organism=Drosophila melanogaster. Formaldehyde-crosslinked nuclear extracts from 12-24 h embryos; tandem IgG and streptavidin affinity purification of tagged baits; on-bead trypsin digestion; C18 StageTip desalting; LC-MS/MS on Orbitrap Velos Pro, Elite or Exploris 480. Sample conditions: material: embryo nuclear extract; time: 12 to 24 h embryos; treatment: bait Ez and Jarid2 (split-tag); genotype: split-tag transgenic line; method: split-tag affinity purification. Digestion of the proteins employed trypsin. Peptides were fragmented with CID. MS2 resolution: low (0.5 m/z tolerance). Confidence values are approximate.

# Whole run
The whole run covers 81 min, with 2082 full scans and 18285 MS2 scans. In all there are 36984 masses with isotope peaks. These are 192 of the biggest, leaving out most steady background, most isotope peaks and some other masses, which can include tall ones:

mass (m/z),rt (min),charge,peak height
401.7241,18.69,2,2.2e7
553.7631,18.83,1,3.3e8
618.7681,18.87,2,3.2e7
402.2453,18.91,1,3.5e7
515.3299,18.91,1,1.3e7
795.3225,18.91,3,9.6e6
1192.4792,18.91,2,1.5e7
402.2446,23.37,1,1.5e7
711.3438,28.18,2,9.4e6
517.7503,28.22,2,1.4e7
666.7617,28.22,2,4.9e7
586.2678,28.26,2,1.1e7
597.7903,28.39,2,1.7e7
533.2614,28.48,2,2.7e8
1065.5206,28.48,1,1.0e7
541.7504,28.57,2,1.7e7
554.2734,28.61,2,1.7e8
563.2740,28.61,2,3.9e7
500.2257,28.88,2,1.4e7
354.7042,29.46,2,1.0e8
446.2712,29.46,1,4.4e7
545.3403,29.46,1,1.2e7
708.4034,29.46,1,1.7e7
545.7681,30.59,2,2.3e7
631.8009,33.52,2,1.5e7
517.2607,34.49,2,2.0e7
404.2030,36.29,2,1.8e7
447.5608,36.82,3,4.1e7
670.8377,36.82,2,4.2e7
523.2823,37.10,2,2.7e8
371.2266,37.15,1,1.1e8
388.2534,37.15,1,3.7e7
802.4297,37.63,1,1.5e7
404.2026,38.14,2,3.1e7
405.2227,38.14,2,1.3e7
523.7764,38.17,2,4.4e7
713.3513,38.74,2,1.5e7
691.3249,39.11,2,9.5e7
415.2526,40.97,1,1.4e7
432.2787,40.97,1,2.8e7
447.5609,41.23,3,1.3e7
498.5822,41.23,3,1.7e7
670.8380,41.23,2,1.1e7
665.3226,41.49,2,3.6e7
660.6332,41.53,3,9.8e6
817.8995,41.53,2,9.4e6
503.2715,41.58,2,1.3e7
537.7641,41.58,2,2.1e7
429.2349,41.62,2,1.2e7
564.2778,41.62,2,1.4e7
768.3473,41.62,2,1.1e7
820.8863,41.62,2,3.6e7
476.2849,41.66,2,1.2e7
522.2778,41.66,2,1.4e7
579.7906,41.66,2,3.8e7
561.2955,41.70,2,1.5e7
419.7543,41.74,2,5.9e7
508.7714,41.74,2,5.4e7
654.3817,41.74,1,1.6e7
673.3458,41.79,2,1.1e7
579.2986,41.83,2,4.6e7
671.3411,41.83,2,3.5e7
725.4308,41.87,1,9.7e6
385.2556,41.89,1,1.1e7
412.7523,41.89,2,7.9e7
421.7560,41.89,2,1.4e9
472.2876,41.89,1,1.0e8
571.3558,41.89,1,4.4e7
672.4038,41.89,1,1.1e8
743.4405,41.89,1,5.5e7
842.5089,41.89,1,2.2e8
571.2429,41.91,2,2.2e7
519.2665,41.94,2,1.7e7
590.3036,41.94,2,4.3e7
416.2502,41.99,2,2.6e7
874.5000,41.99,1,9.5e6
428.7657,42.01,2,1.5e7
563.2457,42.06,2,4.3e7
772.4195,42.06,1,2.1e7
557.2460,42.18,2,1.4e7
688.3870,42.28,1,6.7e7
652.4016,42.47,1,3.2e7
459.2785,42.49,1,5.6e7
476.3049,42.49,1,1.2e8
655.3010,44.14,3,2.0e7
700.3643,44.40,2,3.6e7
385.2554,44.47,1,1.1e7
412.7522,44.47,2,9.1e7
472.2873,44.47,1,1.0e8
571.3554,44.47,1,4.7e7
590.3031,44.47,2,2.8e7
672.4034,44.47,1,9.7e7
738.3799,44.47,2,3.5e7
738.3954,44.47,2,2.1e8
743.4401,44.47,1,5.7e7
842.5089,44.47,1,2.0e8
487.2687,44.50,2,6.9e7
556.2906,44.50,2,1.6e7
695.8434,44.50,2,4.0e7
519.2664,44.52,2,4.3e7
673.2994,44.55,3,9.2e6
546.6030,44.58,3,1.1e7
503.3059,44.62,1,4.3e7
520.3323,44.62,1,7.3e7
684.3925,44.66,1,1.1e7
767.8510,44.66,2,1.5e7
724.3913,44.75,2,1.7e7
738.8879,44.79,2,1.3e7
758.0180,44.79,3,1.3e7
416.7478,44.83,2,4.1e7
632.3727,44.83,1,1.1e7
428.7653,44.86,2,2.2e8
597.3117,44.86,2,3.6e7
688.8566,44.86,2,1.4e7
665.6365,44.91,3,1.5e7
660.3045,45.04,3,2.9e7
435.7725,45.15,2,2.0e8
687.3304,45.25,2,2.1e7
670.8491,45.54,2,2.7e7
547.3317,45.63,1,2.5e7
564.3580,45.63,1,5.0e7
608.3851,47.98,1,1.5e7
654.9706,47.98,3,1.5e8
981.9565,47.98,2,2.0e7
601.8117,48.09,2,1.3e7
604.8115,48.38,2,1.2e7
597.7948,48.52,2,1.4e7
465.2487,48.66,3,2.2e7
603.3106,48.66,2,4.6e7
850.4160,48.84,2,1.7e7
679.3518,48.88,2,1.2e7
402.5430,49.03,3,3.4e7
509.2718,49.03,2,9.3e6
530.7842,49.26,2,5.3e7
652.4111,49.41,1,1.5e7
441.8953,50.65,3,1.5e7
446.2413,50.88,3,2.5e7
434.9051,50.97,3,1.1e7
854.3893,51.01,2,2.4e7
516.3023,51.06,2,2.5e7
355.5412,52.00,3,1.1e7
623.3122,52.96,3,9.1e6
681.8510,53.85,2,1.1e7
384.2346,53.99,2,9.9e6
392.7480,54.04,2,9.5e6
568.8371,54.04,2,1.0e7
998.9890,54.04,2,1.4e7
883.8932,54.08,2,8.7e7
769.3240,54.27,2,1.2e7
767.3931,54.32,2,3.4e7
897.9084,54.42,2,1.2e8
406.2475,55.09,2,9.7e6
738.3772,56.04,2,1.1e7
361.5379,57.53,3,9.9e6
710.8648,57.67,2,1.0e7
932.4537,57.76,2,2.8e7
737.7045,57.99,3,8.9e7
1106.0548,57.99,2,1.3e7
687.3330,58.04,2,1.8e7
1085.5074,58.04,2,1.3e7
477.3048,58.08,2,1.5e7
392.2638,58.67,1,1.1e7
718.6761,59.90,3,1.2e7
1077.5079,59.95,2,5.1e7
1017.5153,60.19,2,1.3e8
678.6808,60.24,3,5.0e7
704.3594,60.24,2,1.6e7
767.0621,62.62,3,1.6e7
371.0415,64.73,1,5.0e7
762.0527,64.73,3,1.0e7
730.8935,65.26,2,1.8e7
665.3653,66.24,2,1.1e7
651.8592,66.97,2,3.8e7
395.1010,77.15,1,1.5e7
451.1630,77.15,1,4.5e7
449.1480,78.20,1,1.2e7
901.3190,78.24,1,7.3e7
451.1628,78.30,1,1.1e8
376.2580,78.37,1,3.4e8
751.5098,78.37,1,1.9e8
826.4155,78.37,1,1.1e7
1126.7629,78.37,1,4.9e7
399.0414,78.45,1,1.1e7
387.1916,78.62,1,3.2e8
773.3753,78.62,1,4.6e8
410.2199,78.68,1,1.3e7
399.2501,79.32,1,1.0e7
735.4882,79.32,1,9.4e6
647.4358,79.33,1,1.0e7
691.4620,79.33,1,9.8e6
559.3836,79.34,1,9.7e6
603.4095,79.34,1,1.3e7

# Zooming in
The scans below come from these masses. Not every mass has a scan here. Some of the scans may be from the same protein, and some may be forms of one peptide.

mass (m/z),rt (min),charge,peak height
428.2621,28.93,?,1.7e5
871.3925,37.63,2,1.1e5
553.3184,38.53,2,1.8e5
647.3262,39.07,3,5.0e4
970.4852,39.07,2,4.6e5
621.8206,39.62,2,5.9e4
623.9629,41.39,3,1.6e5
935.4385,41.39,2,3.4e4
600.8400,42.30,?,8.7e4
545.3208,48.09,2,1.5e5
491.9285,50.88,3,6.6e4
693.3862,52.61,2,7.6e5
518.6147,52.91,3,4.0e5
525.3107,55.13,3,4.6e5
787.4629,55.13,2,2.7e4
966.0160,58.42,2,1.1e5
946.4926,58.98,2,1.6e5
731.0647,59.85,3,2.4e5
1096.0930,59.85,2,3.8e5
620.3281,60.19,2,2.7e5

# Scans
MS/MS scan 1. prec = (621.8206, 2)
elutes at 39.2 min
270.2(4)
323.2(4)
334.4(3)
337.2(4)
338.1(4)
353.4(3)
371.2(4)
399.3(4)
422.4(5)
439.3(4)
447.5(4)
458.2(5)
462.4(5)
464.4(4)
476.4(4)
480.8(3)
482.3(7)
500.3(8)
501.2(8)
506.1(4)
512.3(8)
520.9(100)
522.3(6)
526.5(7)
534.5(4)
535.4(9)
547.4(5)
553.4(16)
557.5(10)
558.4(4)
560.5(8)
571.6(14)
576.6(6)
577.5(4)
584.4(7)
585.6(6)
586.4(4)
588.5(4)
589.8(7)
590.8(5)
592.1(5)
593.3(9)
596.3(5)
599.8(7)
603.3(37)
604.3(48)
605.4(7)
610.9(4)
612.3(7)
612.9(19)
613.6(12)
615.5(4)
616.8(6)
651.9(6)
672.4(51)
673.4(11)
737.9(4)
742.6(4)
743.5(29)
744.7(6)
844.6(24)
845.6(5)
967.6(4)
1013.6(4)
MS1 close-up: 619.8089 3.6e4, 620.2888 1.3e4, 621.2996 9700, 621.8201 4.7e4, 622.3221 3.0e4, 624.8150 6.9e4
Explained peaks:
y4 476.4
y6 672.4
y7 743.5
y8 844.6
y10(2+) 520.9
b4 399.3
b5 500.3
b10 967.6
y5-H2O 557.5
b5-H2O 482.3
b6-H2O 553.4
a4 371.2
parent-H2O(2+) 612.9
y6 isotope 673.4
y7 isotope 744.7
y8 isotope 845.6
Matches:
1. DSPVTAPVEATR | 99%
Protein: Jumonji, AT rich interactive domain protein 2 (Jarid2, Q9VT00)

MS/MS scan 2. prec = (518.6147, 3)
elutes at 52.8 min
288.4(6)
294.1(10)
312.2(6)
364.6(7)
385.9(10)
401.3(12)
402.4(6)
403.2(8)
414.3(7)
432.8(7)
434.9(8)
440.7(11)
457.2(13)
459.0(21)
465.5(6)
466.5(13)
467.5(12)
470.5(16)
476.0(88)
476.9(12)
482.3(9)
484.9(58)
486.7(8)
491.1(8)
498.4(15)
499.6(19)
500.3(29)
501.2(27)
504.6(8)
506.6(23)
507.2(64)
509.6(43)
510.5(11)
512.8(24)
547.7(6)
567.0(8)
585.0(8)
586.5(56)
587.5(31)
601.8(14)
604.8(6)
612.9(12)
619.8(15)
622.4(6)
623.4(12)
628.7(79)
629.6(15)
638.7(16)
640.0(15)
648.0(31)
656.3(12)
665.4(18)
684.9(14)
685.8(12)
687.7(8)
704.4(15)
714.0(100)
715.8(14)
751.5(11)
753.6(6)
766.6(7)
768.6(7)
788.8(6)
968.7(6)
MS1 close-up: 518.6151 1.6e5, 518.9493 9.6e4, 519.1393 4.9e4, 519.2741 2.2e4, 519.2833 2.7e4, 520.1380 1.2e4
Explained peaks:
y6 586.5
y9(2+) 459.0
y11(2+) 585.0
y12(2+) 628.7
y13(2+) 684.9
y13(3+) 457.2
b10(2+) 484.9
y4-NH3 401.3
y14(3+) or b10-H2O(2+) 476.0
b15(2+) or y14-H2O(2+) 704.4
parent-H2O(3+) 512.8
Matches:
1. GAGISHDKTTPAALSK | 75%
Protein: Jumonji, AT rich interactive domain protein 2 (Jarid2, Q9VT00), if the peptide is right

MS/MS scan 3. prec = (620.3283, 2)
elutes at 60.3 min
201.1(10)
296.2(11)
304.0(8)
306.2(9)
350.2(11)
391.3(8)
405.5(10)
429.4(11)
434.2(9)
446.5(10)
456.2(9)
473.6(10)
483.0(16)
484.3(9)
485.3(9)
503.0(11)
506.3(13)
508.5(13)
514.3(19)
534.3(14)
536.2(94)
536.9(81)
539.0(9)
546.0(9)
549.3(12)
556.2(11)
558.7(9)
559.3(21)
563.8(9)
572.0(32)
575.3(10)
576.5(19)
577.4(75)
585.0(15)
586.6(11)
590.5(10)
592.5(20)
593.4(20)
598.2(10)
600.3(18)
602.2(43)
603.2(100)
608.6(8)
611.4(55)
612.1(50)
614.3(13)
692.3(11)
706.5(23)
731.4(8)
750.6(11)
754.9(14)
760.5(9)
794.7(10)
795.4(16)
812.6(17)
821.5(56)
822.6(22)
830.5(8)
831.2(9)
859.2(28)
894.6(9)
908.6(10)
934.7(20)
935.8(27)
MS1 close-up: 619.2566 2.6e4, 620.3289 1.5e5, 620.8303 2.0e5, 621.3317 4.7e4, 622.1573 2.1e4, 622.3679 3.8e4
Explained peaks:
y4 446.5
y5 559.3
y6 706.5
y7 821.5
y8 934.7
y9(2+) 536.2
y10(2+) 572.0
b3 306.2
b5 534.3
b8 908.6
a4 391.3
parent-H2O(2+) 611.4
y7 isotope 822.6
Matches:
1. PAHLDFLNQGK | 99%
Protein: Jumonji, AT rich interactive domain protein 2 (Jarid2, Q9VT00)

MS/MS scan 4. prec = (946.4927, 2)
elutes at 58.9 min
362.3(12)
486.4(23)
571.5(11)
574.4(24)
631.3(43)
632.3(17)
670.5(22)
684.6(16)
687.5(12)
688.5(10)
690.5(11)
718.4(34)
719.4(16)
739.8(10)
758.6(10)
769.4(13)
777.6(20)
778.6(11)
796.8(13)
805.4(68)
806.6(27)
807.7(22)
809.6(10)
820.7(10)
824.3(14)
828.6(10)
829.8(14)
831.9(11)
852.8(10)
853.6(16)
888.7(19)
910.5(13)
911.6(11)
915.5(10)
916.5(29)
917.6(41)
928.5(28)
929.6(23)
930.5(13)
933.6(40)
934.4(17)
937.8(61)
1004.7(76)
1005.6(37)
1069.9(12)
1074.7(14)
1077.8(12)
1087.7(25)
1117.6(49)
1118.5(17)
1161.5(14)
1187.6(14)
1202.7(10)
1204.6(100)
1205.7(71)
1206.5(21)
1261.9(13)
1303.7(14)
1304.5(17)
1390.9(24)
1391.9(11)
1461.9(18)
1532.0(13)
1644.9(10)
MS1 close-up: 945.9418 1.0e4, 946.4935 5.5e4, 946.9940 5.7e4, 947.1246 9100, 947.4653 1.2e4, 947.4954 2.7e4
Explained peaks:
y3 362.3
y5 574.4
y6 631.3
y7 718.4
y8 805.4
y9 933.6
y10 1004.7
y11 1117.6
y12 1204.6
y13 1303.7
y14 1390.9
y15 1461.9
b9 888.7
b11 1087.7
b13 1261.9
b17 1644.9
y9-H2O 915.5
y9-NH3 916.5
y12-NH3 1187.6
b6-H2O 571.5
b7-H2O 670.5
parent-H2O(2+) 937.8
y6 isotope 632.3
y7 isotope 719.4
y8 isotope 806.6
y9 isotope 934.4
y10 isotope 1005.6
y11 isotope 1118.5
y12 isotope 1205.7
y14 isotope 1391.9
Matches:
1. IFGIASVSLAQSSGPDNTK | 99%
Protein: Jumonji, AT rich interactive domain protein 2 (Jarid2, Q9VT00)

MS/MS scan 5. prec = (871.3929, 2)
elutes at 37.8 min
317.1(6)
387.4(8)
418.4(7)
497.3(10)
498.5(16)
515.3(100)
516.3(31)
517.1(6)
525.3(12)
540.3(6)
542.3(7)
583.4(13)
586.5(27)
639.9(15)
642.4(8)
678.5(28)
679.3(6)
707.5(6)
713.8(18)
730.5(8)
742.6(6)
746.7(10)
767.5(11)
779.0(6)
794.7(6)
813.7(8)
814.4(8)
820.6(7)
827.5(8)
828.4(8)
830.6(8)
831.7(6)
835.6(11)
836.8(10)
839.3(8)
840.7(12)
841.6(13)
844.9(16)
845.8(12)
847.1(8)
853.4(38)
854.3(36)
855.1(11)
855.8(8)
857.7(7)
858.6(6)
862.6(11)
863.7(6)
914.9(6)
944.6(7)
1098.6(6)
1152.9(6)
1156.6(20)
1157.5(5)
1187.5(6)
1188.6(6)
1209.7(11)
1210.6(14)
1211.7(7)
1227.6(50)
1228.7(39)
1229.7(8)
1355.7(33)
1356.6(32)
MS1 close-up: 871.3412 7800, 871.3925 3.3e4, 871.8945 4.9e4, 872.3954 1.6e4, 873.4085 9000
Explained peaks:
y4 418.4
y5 515.3
y6 586.5
y8 814.4
y11 1187.5
y13 1355.7
y13(2+) 678.5
y14(2+) 713.8
b11 1156.6
b12 1227.6
y5-H2O 497.3
a7 642.4
parent-H2O(2+) 862.6
y5 isotope 516.3
b11 isotope 1157.5
b12 isotope 1228.7
y13 isotope 1356.6
Matches:
1. AEDAPADEEDLAPPSSK | 99%
Protein: Jumonji, AT rich interactive domain protein 2 (Jarid2, Q9VT00)

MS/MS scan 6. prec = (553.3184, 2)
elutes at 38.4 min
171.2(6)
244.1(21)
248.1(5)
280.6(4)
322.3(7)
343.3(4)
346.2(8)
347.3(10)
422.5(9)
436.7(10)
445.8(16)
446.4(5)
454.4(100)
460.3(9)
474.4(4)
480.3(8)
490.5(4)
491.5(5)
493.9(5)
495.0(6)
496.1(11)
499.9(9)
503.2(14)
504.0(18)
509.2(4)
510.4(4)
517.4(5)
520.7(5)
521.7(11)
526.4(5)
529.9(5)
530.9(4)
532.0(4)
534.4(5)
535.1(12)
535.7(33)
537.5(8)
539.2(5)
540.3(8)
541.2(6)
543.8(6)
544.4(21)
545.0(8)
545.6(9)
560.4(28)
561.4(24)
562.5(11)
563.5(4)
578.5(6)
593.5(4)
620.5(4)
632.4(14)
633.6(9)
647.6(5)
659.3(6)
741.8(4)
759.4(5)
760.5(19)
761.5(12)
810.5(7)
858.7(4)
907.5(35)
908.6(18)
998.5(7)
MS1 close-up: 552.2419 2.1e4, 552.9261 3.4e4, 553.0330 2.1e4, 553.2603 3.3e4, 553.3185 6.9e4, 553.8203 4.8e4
Explained peaks:
y2 248.1
y3 347.3
y4 460.3
y5 561.4
y6 632.4
y7 760.5
y8 907.5
y8(2+) 454.4
y9(2+) 504.0
b3 346.2
b4 474.4
b7 759.4
a2 171.2
y5 isotope 562.5
y7 isotope 761.5
y8 isotope 908.6
Matches:
1. VVM(+15.99)QATLVTK | 99%
Protein: Jumonji, AT rich interactive domain protein 2 (Jarid2, Q9VT00)

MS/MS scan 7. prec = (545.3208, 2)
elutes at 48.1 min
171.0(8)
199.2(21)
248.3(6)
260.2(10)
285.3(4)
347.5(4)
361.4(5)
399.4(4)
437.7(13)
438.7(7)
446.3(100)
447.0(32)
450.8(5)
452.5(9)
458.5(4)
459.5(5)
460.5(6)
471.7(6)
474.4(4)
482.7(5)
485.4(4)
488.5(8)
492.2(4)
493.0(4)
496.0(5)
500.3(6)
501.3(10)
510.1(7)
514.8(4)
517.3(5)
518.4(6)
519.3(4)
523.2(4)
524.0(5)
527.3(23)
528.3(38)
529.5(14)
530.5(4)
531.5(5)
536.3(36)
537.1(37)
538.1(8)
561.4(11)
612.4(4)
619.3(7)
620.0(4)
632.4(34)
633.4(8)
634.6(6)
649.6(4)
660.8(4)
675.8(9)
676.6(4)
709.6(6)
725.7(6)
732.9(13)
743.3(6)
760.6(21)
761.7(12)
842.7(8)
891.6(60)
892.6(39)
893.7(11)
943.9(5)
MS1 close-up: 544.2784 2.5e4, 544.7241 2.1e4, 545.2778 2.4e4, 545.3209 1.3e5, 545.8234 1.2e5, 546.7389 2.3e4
Relative to scan 6, this peptide measures about 16.00 Da lighter. Recurring here: scan 6's y2, y3, y4, y5, y6 and y7. Moved by the same mass, divided by the ion's charge: scan 6's b4 to 458.5, y8 to 891.6, y8(2+) to 446.3.
Explained peaks:
y2 248.3
y3 347.5
y4 460.5
y5 561.4
y6 632.4
y7 760.6
y8 891.6
y8(2+) 446.3
b2 199.2
b4 458.5
b8 842.7
b6-H2O 612.4
a2 171.0
parent-H2O(2+) 536.3
y6 isotope 633.4
y7 isotope 761.7
y8 isotope 892.6
Matches:
1. VVMQATLVTK | 99%
Protein: Jumonji, AT rich interactive domain protein 2 (Jarid2, Q9VT00)

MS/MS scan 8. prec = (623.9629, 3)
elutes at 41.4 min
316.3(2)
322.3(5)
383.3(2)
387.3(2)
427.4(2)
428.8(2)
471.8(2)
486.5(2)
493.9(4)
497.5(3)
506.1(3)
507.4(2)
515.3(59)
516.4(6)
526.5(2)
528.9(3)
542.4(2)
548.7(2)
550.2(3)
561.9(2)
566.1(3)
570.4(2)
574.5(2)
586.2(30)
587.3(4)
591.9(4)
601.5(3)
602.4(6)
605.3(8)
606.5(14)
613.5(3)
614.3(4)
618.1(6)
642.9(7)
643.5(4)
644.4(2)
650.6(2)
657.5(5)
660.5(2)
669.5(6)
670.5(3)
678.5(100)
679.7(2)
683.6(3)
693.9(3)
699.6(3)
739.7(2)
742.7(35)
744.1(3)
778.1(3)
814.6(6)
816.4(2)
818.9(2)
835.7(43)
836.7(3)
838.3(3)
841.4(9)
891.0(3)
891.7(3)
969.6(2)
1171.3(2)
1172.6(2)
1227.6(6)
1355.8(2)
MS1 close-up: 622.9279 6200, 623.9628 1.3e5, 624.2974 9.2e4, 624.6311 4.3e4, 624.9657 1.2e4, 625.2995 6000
Explained peaks:
y7 699.6
y8 814.6
y16(2+) 835.7
b10(2+) 528.9
b12(2+) 642.9
y5 or b5 515.3
y6 or b11(2+) 586.2
y13(2+) or b13(2+) 678.5
Matches:
1. KAEDAPADEEDLAPPSSK | 99%
Protein: Jumonji, AT rich interactive domain protein 2 (Jarid2, Q9VT00)

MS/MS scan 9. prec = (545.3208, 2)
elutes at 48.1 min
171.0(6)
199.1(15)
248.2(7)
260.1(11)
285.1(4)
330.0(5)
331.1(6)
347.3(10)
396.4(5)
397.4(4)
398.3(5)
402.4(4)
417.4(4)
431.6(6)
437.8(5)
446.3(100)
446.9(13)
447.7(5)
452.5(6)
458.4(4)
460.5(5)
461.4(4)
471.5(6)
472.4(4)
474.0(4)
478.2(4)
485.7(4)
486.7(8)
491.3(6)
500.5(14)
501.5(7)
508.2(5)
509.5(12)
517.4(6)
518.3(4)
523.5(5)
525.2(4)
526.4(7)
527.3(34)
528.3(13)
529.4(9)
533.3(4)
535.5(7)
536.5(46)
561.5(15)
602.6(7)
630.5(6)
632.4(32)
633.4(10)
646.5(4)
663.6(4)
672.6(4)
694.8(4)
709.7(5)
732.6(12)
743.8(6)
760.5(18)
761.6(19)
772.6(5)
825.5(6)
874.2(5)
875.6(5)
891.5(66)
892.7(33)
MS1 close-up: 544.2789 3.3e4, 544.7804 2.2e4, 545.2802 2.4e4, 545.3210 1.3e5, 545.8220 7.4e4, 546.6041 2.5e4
The same precursor as scan 7 and at about the same time. Recurring here: that scan's b4, y2, y3, y5, y6, y7, y8 and y8(2+).
Explained peaks:
y2 248.2
y3 347.3
y5 561.5
y6 632.4
y7 760.5
y8 891.5
y8(2+) 446.3
b2 199.1
b4 458.4
b6 630.5
b8-NH3 825.5
parent-H2O(2+) 536.5
y6 isotope 633.4
y8 isotope 892.7
Matches:
1. VVMQATLVTK | 99%
Protein: Jumonji, AT rich interactive domain protein 2 (Jarid2, Q9VT00)

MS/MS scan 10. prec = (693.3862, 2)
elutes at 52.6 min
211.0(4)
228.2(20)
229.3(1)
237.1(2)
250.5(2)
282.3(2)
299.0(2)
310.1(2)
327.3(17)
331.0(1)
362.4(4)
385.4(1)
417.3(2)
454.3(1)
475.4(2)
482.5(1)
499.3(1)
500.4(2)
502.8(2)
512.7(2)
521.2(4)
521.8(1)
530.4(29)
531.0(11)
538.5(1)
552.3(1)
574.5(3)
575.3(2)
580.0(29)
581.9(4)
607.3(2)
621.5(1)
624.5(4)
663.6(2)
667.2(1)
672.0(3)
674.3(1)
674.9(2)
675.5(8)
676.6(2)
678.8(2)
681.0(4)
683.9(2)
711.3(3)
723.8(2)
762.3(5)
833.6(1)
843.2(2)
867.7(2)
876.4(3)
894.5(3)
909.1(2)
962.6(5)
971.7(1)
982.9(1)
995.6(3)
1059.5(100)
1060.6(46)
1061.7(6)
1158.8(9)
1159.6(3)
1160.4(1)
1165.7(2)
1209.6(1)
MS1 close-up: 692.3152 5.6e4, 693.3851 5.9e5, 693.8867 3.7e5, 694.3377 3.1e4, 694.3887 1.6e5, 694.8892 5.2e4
Explained peaks:
y4 362.4
y6 574.5
y7 675.5
y8 762.3
y10 962.6
y11 1059.5
y11(2+) 530.4
y12 1158.8
y12(2+) 580.0
b2 228.2
b3 327.3
b6 624.5
b7 711.3
b2-NH3 211.0
b6-NH3 607.3
b9-NH3 894.5
y7 isotope 676.6
y11 isotope 1060.6
y12 isotope 1159.6
Matches:
1. LNVPEASTVLSAGK | 99%
Protein: Jumonji, AT rich interactive domain protein 2 (Jarid2, Q9VT00)

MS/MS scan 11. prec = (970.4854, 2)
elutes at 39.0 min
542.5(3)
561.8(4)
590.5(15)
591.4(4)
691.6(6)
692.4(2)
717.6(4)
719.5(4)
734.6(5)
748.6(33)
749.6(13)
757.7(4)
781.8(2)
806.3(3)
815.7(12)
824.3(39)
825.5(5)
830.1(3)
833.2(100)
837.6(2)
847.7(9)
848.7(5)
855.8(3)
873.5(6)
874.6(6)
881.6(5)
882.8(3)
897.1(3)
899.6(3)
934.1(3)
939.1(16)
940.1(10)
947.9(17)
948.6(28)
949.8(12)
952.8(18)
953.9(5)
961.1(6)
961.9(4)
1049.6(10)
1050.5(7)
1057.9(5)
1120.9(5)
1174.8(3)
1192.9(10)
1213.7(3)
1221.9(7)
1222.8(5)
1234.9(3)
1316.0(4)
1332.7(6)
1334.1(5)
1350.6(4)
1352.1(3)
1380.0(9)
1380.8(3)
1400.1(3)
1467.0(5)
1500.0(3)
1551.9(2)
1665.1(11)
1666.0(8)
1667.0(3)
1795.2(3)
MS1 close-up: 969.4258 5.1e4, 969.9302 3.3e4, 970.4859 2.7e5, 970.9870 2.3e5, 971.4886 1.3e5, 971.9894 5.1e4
Explained peaks:
y6 590.5
y8 748.6
y9 847.7
y10 948.6
y11 1049.6
y12 1120.9
y15 1380.0
y16 1467.0
y18 1665.1
y18(2+) 833.2
b7 719.5
b12 1192.9
y18-H2O(2+) 824.3
b12-H2O 1174.8
y6 isotope 591.4
y8 isotope 749.6
y9 isotope 848.7
y10 isotope 949.8
y11 isotope 1050.5
y15 isotope 1380.8
y18 isotope 1666.0
Matches:
1. FQPTSGTTATTVGTPSSATK | 99%
Protein: Jumonji, AT rich interactive domain protein 2 (Jarid2, Q9VT00)

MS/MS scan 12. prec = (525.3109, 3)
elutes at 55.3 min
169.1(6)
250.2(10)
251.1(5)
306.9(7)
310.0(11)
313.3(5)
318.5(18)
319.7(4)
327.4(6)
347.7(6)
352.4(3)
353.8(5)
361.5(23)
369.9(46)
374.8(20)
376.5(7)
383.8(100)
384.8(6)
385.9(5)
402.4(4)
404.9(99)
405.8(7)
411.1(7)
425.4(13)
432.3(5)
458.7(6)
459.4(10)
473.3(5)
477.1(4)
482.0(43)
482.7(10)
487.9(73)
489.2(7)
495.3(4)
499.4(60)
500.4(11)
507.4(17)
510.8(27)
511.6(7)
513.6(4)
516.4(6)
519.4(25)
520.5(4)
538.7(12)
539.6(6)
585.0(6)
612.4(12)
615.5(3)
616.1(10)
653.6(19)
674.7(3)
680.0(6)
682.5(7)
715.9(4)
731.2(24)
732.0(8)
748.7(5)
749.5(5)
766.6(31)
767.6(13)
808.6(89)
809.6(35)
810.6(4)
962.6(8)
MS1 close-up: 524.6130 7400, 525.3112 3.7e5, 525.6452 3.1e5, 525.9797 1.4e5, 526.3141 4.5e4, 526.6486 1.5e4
Explained peaks:
y4 402.4
y5 499.4
y5(2+) 250.2
y6 612.4
y8 808.6
y8(2+) 404.9
y13(2+) 682.5
y14(2+) 731.2
y14(3+) 487.9
b7 766.6
b7(2+) 383.8
b8(2+) 432.3
b9 962.6
b9(2+) 482.0
b10(2+) 538.7
b12(2+) 615.5
b7-H2O(2+) 374.8
parent-H2O(3+) 519.4
y5 isotope 500.4
b7 isotope 767.6
y8 isotope 809.6
Matches:
1. IPSRNPTPVLPGAVR | 99%
Protein: Jumonji, AT rich interactive domain protein 2 (Jarid2, Q9VT00)

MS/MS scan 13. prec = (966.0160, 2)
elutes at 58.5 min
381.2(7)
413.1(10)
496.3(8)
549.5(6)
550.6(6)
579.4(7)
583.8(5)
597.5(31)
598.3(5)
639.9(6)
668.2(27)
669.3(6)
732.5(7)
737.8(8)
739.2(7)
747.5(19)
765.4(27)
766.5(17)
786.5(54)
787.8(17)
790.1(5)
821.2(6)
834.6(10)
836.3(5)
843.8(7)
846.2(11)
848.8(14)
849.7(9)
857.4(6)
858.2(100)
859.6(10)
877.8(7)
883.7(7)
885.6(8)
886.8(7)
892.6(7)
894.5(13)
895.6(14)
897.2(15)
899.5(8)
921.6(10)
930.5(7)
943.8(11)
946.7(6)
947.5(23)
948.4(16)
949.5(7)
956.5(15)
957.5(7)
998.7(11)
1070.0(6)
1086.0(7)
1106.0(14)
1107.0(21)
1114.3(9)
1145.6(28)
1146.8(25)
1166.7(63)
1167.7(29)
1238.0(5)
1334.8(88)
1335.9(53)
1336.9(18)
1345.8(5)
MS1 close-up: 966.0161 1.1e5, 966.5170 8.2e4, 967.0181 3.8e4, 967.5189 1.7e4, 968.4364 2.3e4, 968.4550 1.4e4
Explained peaks:
y7 786.5
y8 885.6
y9 998.7
y11 1166.7
y11(2+) 583.8
y13 1334.8
y13(2+) 668.2
y17(2+) 858.2
b6 597.5
b8 765.4
b12 1145.6
b6-H2O 579.4
b8-H2O 747.5
b6 isotope 598.3
b8 isotope 766.5
y11 isotope 1167.7
y13 isotope 1335.9
Matches:
1. TDPSPVPAPALVPNALSER | 90%
Protein: Jumonji, AT rich interactive domain protein 2 (Jarid2, Q9VT00)

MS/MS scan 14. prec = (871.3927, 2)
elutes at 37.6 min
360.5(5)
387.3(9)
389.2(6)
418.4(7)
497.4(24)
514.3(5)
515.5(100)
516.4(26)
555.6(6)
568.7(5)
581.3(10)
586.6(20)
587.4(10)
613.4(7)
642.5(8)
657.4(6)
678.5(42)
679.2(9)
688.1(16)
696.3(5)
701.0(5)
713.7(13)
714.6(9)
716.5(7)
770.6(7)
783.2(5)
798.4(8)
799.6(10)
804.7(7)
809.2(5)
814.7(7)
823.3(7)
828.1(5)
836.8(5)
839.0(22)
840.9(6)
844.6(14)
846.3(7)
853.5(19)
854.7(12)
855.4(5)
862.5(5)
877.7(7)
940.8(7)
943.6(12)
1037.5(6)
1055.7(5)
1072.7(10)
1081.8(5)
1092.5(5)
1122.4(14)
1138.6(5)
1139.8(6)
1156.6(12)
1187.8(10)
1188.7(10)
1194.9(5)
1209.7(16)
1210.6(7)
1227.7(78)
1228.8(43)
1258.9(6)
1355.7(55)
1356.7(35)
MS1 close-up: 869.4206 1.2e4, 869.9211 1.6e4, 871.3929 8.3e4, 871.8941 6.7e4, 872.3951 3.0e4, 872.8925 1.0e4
The same precursor as scan 5 and at about the same time. Shared peaks include that scan's b12, y4, y5, y6, y8, y11, y13 and y13(2+).
Explained peaks:
y4 418.4
y5 515.5
y6 586.6
y8 814.7
y9 943.6
y10 1072.7
y11 1187.8
y13 1355.7
y13(2+) 678.5
b4 387.3
b8 799.6
b11 1156.6
b12 1227.7
y5-H2O 497.4
y10-NH3 1055.7
b11-H2O 1138.6
b12-H2O 1209.7
a7 642.5
y5 isotope 516.4
y6 isotope 587.4
b12-H2O isotope 1210.6
b12 isotope 1228.8
y13 isotope 1356.7
Matches:
1. AEDAPADEEDLAPPSSK | 99%
Protein: Jumonji, AT rich interactive domain protein 2 (Jarid2, Q9VT00)

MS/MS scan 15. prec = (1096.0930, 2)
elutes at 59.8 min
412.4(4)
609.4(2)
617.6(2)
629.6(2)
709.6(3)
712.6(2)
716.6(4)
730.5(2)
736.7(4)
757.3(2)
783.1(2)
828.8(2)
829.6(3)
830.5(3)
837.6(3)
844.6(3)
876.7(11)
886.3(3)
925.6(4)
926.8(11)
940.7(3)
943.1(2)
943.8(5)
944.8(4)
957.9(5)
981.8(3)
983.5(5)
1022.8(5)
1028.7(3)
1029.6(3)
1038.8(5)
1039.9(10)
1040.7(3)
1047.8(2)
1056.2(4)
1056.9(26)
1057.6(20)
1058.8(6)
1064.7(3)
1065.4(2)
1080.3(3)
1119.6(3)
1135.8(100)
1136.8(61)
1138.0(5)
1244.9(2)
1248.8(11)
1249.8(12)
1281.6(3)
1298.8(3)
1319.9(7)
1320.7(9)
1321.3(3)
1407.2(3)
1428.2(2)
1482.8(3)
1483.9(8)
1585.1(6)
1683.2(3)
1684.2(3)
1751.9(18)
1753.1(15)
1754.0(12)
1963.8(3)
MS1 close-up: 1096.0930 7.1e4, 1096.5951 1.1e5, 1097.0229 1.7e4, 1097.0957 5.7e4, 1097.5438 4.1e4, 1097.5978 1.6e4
Explained peaks:
y7 736.7
y10 981.8
y12 1135.8
y13 1248.8
y14 1319.9
y18 1751.9
b7 709.6
b9 943.8
b10 1056.9
b18 1683.2
b9-H2O 925.6
b9-NH3 926.8
a4 412.4
a8 844.6
a10 1028.7
y9-H2O or y18(2+) 876.7
b10-NH3 or y21(2+) 1039.9
b9 isotope 944.8
y12 isotope 1136.8
b18 isotope 1684.2
Matches:
1. ILNVPATYALPGSASGAVSFQK | 99%
Protein: Jumonji, AT rich interactive domain protein 2 (Jarid2, Q9VT00)

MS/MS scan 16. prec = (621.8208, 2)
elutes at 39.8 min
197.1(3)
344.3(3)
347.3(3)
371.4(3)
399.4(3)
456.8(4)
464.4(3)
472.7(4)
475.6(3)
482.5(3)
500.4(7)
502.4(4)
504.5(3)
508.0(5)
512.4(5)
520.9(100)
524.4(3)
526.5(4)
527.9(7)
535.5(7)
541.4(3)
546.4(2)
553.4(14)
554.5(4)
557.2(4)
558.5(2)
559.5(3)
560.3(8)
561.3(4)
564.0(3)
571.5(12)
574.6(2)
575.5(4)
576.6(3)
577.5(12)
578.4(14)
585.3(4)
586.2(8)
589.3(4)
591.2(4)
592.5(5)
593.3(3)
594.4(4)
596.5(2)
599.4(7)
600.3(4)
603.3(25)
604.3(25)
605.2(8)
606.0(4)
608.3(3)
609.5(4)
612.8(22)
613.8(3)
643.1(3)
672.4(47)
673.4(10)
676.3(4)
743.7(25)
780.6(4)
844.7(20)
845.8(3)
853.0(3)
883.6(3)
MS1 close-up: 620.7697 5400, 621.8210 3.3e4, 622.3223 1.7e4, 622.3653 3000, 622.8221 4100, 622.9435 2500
Same precursor as scan 1. Recurring here: that scan's b4, b5, y6, y7, y8 and y10(2+).
Explained peaks:
y3 347.3
y5 575.5
y6 672.4
y7 743.7
y8 844.7
y10(2+) 520.9
b4 399.4
b5 500.4
b6 571.5
y5-NH3 558.5
b5-H2O 482.5
b6-H2O 553.4
a4 371.4
parent-H2O(2+) 612.8
b6-H2O isotope 554.5
y6 isotope 673.4
y8 isotope 845.8
Matches:
1. DSPVTAPVEATR | 99%
Protein: Jumonji, AT rich interactive domain protein 2 (Jarid2, Q9VT00)

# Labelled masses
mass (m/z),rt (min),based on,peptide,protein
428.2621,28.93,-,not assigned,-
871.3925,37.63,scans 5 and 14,AEDAPADEEDLAPPSSK,Jarid2
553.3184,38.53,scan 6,VVM(+15.99)QATLVTK,Jarid2
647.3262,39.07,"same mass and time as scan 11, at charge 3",FQPTSGTTATTVGTPSSATK,Jarid2
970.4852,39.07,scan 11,FQPTSGTTATTVGTPSSATK,Jarid2
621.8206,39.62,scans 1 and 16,DSPVTAPVEATR,Jarid2
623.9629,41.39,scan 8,KAEDAPADEEDLAPPSSK,Jarid2
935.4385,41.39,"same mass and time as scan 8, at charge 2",KAEDAPADEEDLAPPSSK,Jarid2
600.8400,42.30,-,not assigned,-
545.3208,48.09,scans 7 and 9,VVMQATLVTK,Jarid2
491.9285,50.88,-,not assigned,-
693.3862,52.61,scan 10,LNVPEASTVLSAGK,Jarid2
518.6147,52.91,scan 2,GAGISHDKTTPAALSK (uncertain),"Jarid2, if the peptide is right"
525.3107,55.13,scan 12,IPSRNPTPVLPGAVR,Jarid2
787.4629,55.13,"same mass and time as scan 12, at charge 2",IPSRNPTPVLPGAVR,Jarid2
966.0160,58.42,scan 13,TDPSPVPAPALVPNALSER,Jarid2
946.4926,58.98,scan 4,IFGIASVSLAQSSGPDNTK,Jarid2
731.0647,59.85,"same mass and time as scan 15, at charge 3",ILNVPATYALPGSASGAVSFQK,Jarid2
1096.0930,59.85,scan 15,ILNVPATYALPGSASGAVSFQK,Jarid2
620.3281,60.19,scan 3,PAHLDFLNQGK,Jarid2

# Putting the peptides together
- Scans 1, 3, 4, 5, 6, 7, 8, 9, 10, 11, 12, 13, 14, 15 and 16: 11 peptides of Jumonji, AT rich interactive domain protein 2 (Jarid2, Q9VT00). These scans cover residues 124-134, 213-227, 570-587, 677-690, 701-712, 917-938, 1034-1053, 1159-1177, 1489-1507 and 1612-1621 of its 2351 residues. Scan 2 may belong here too.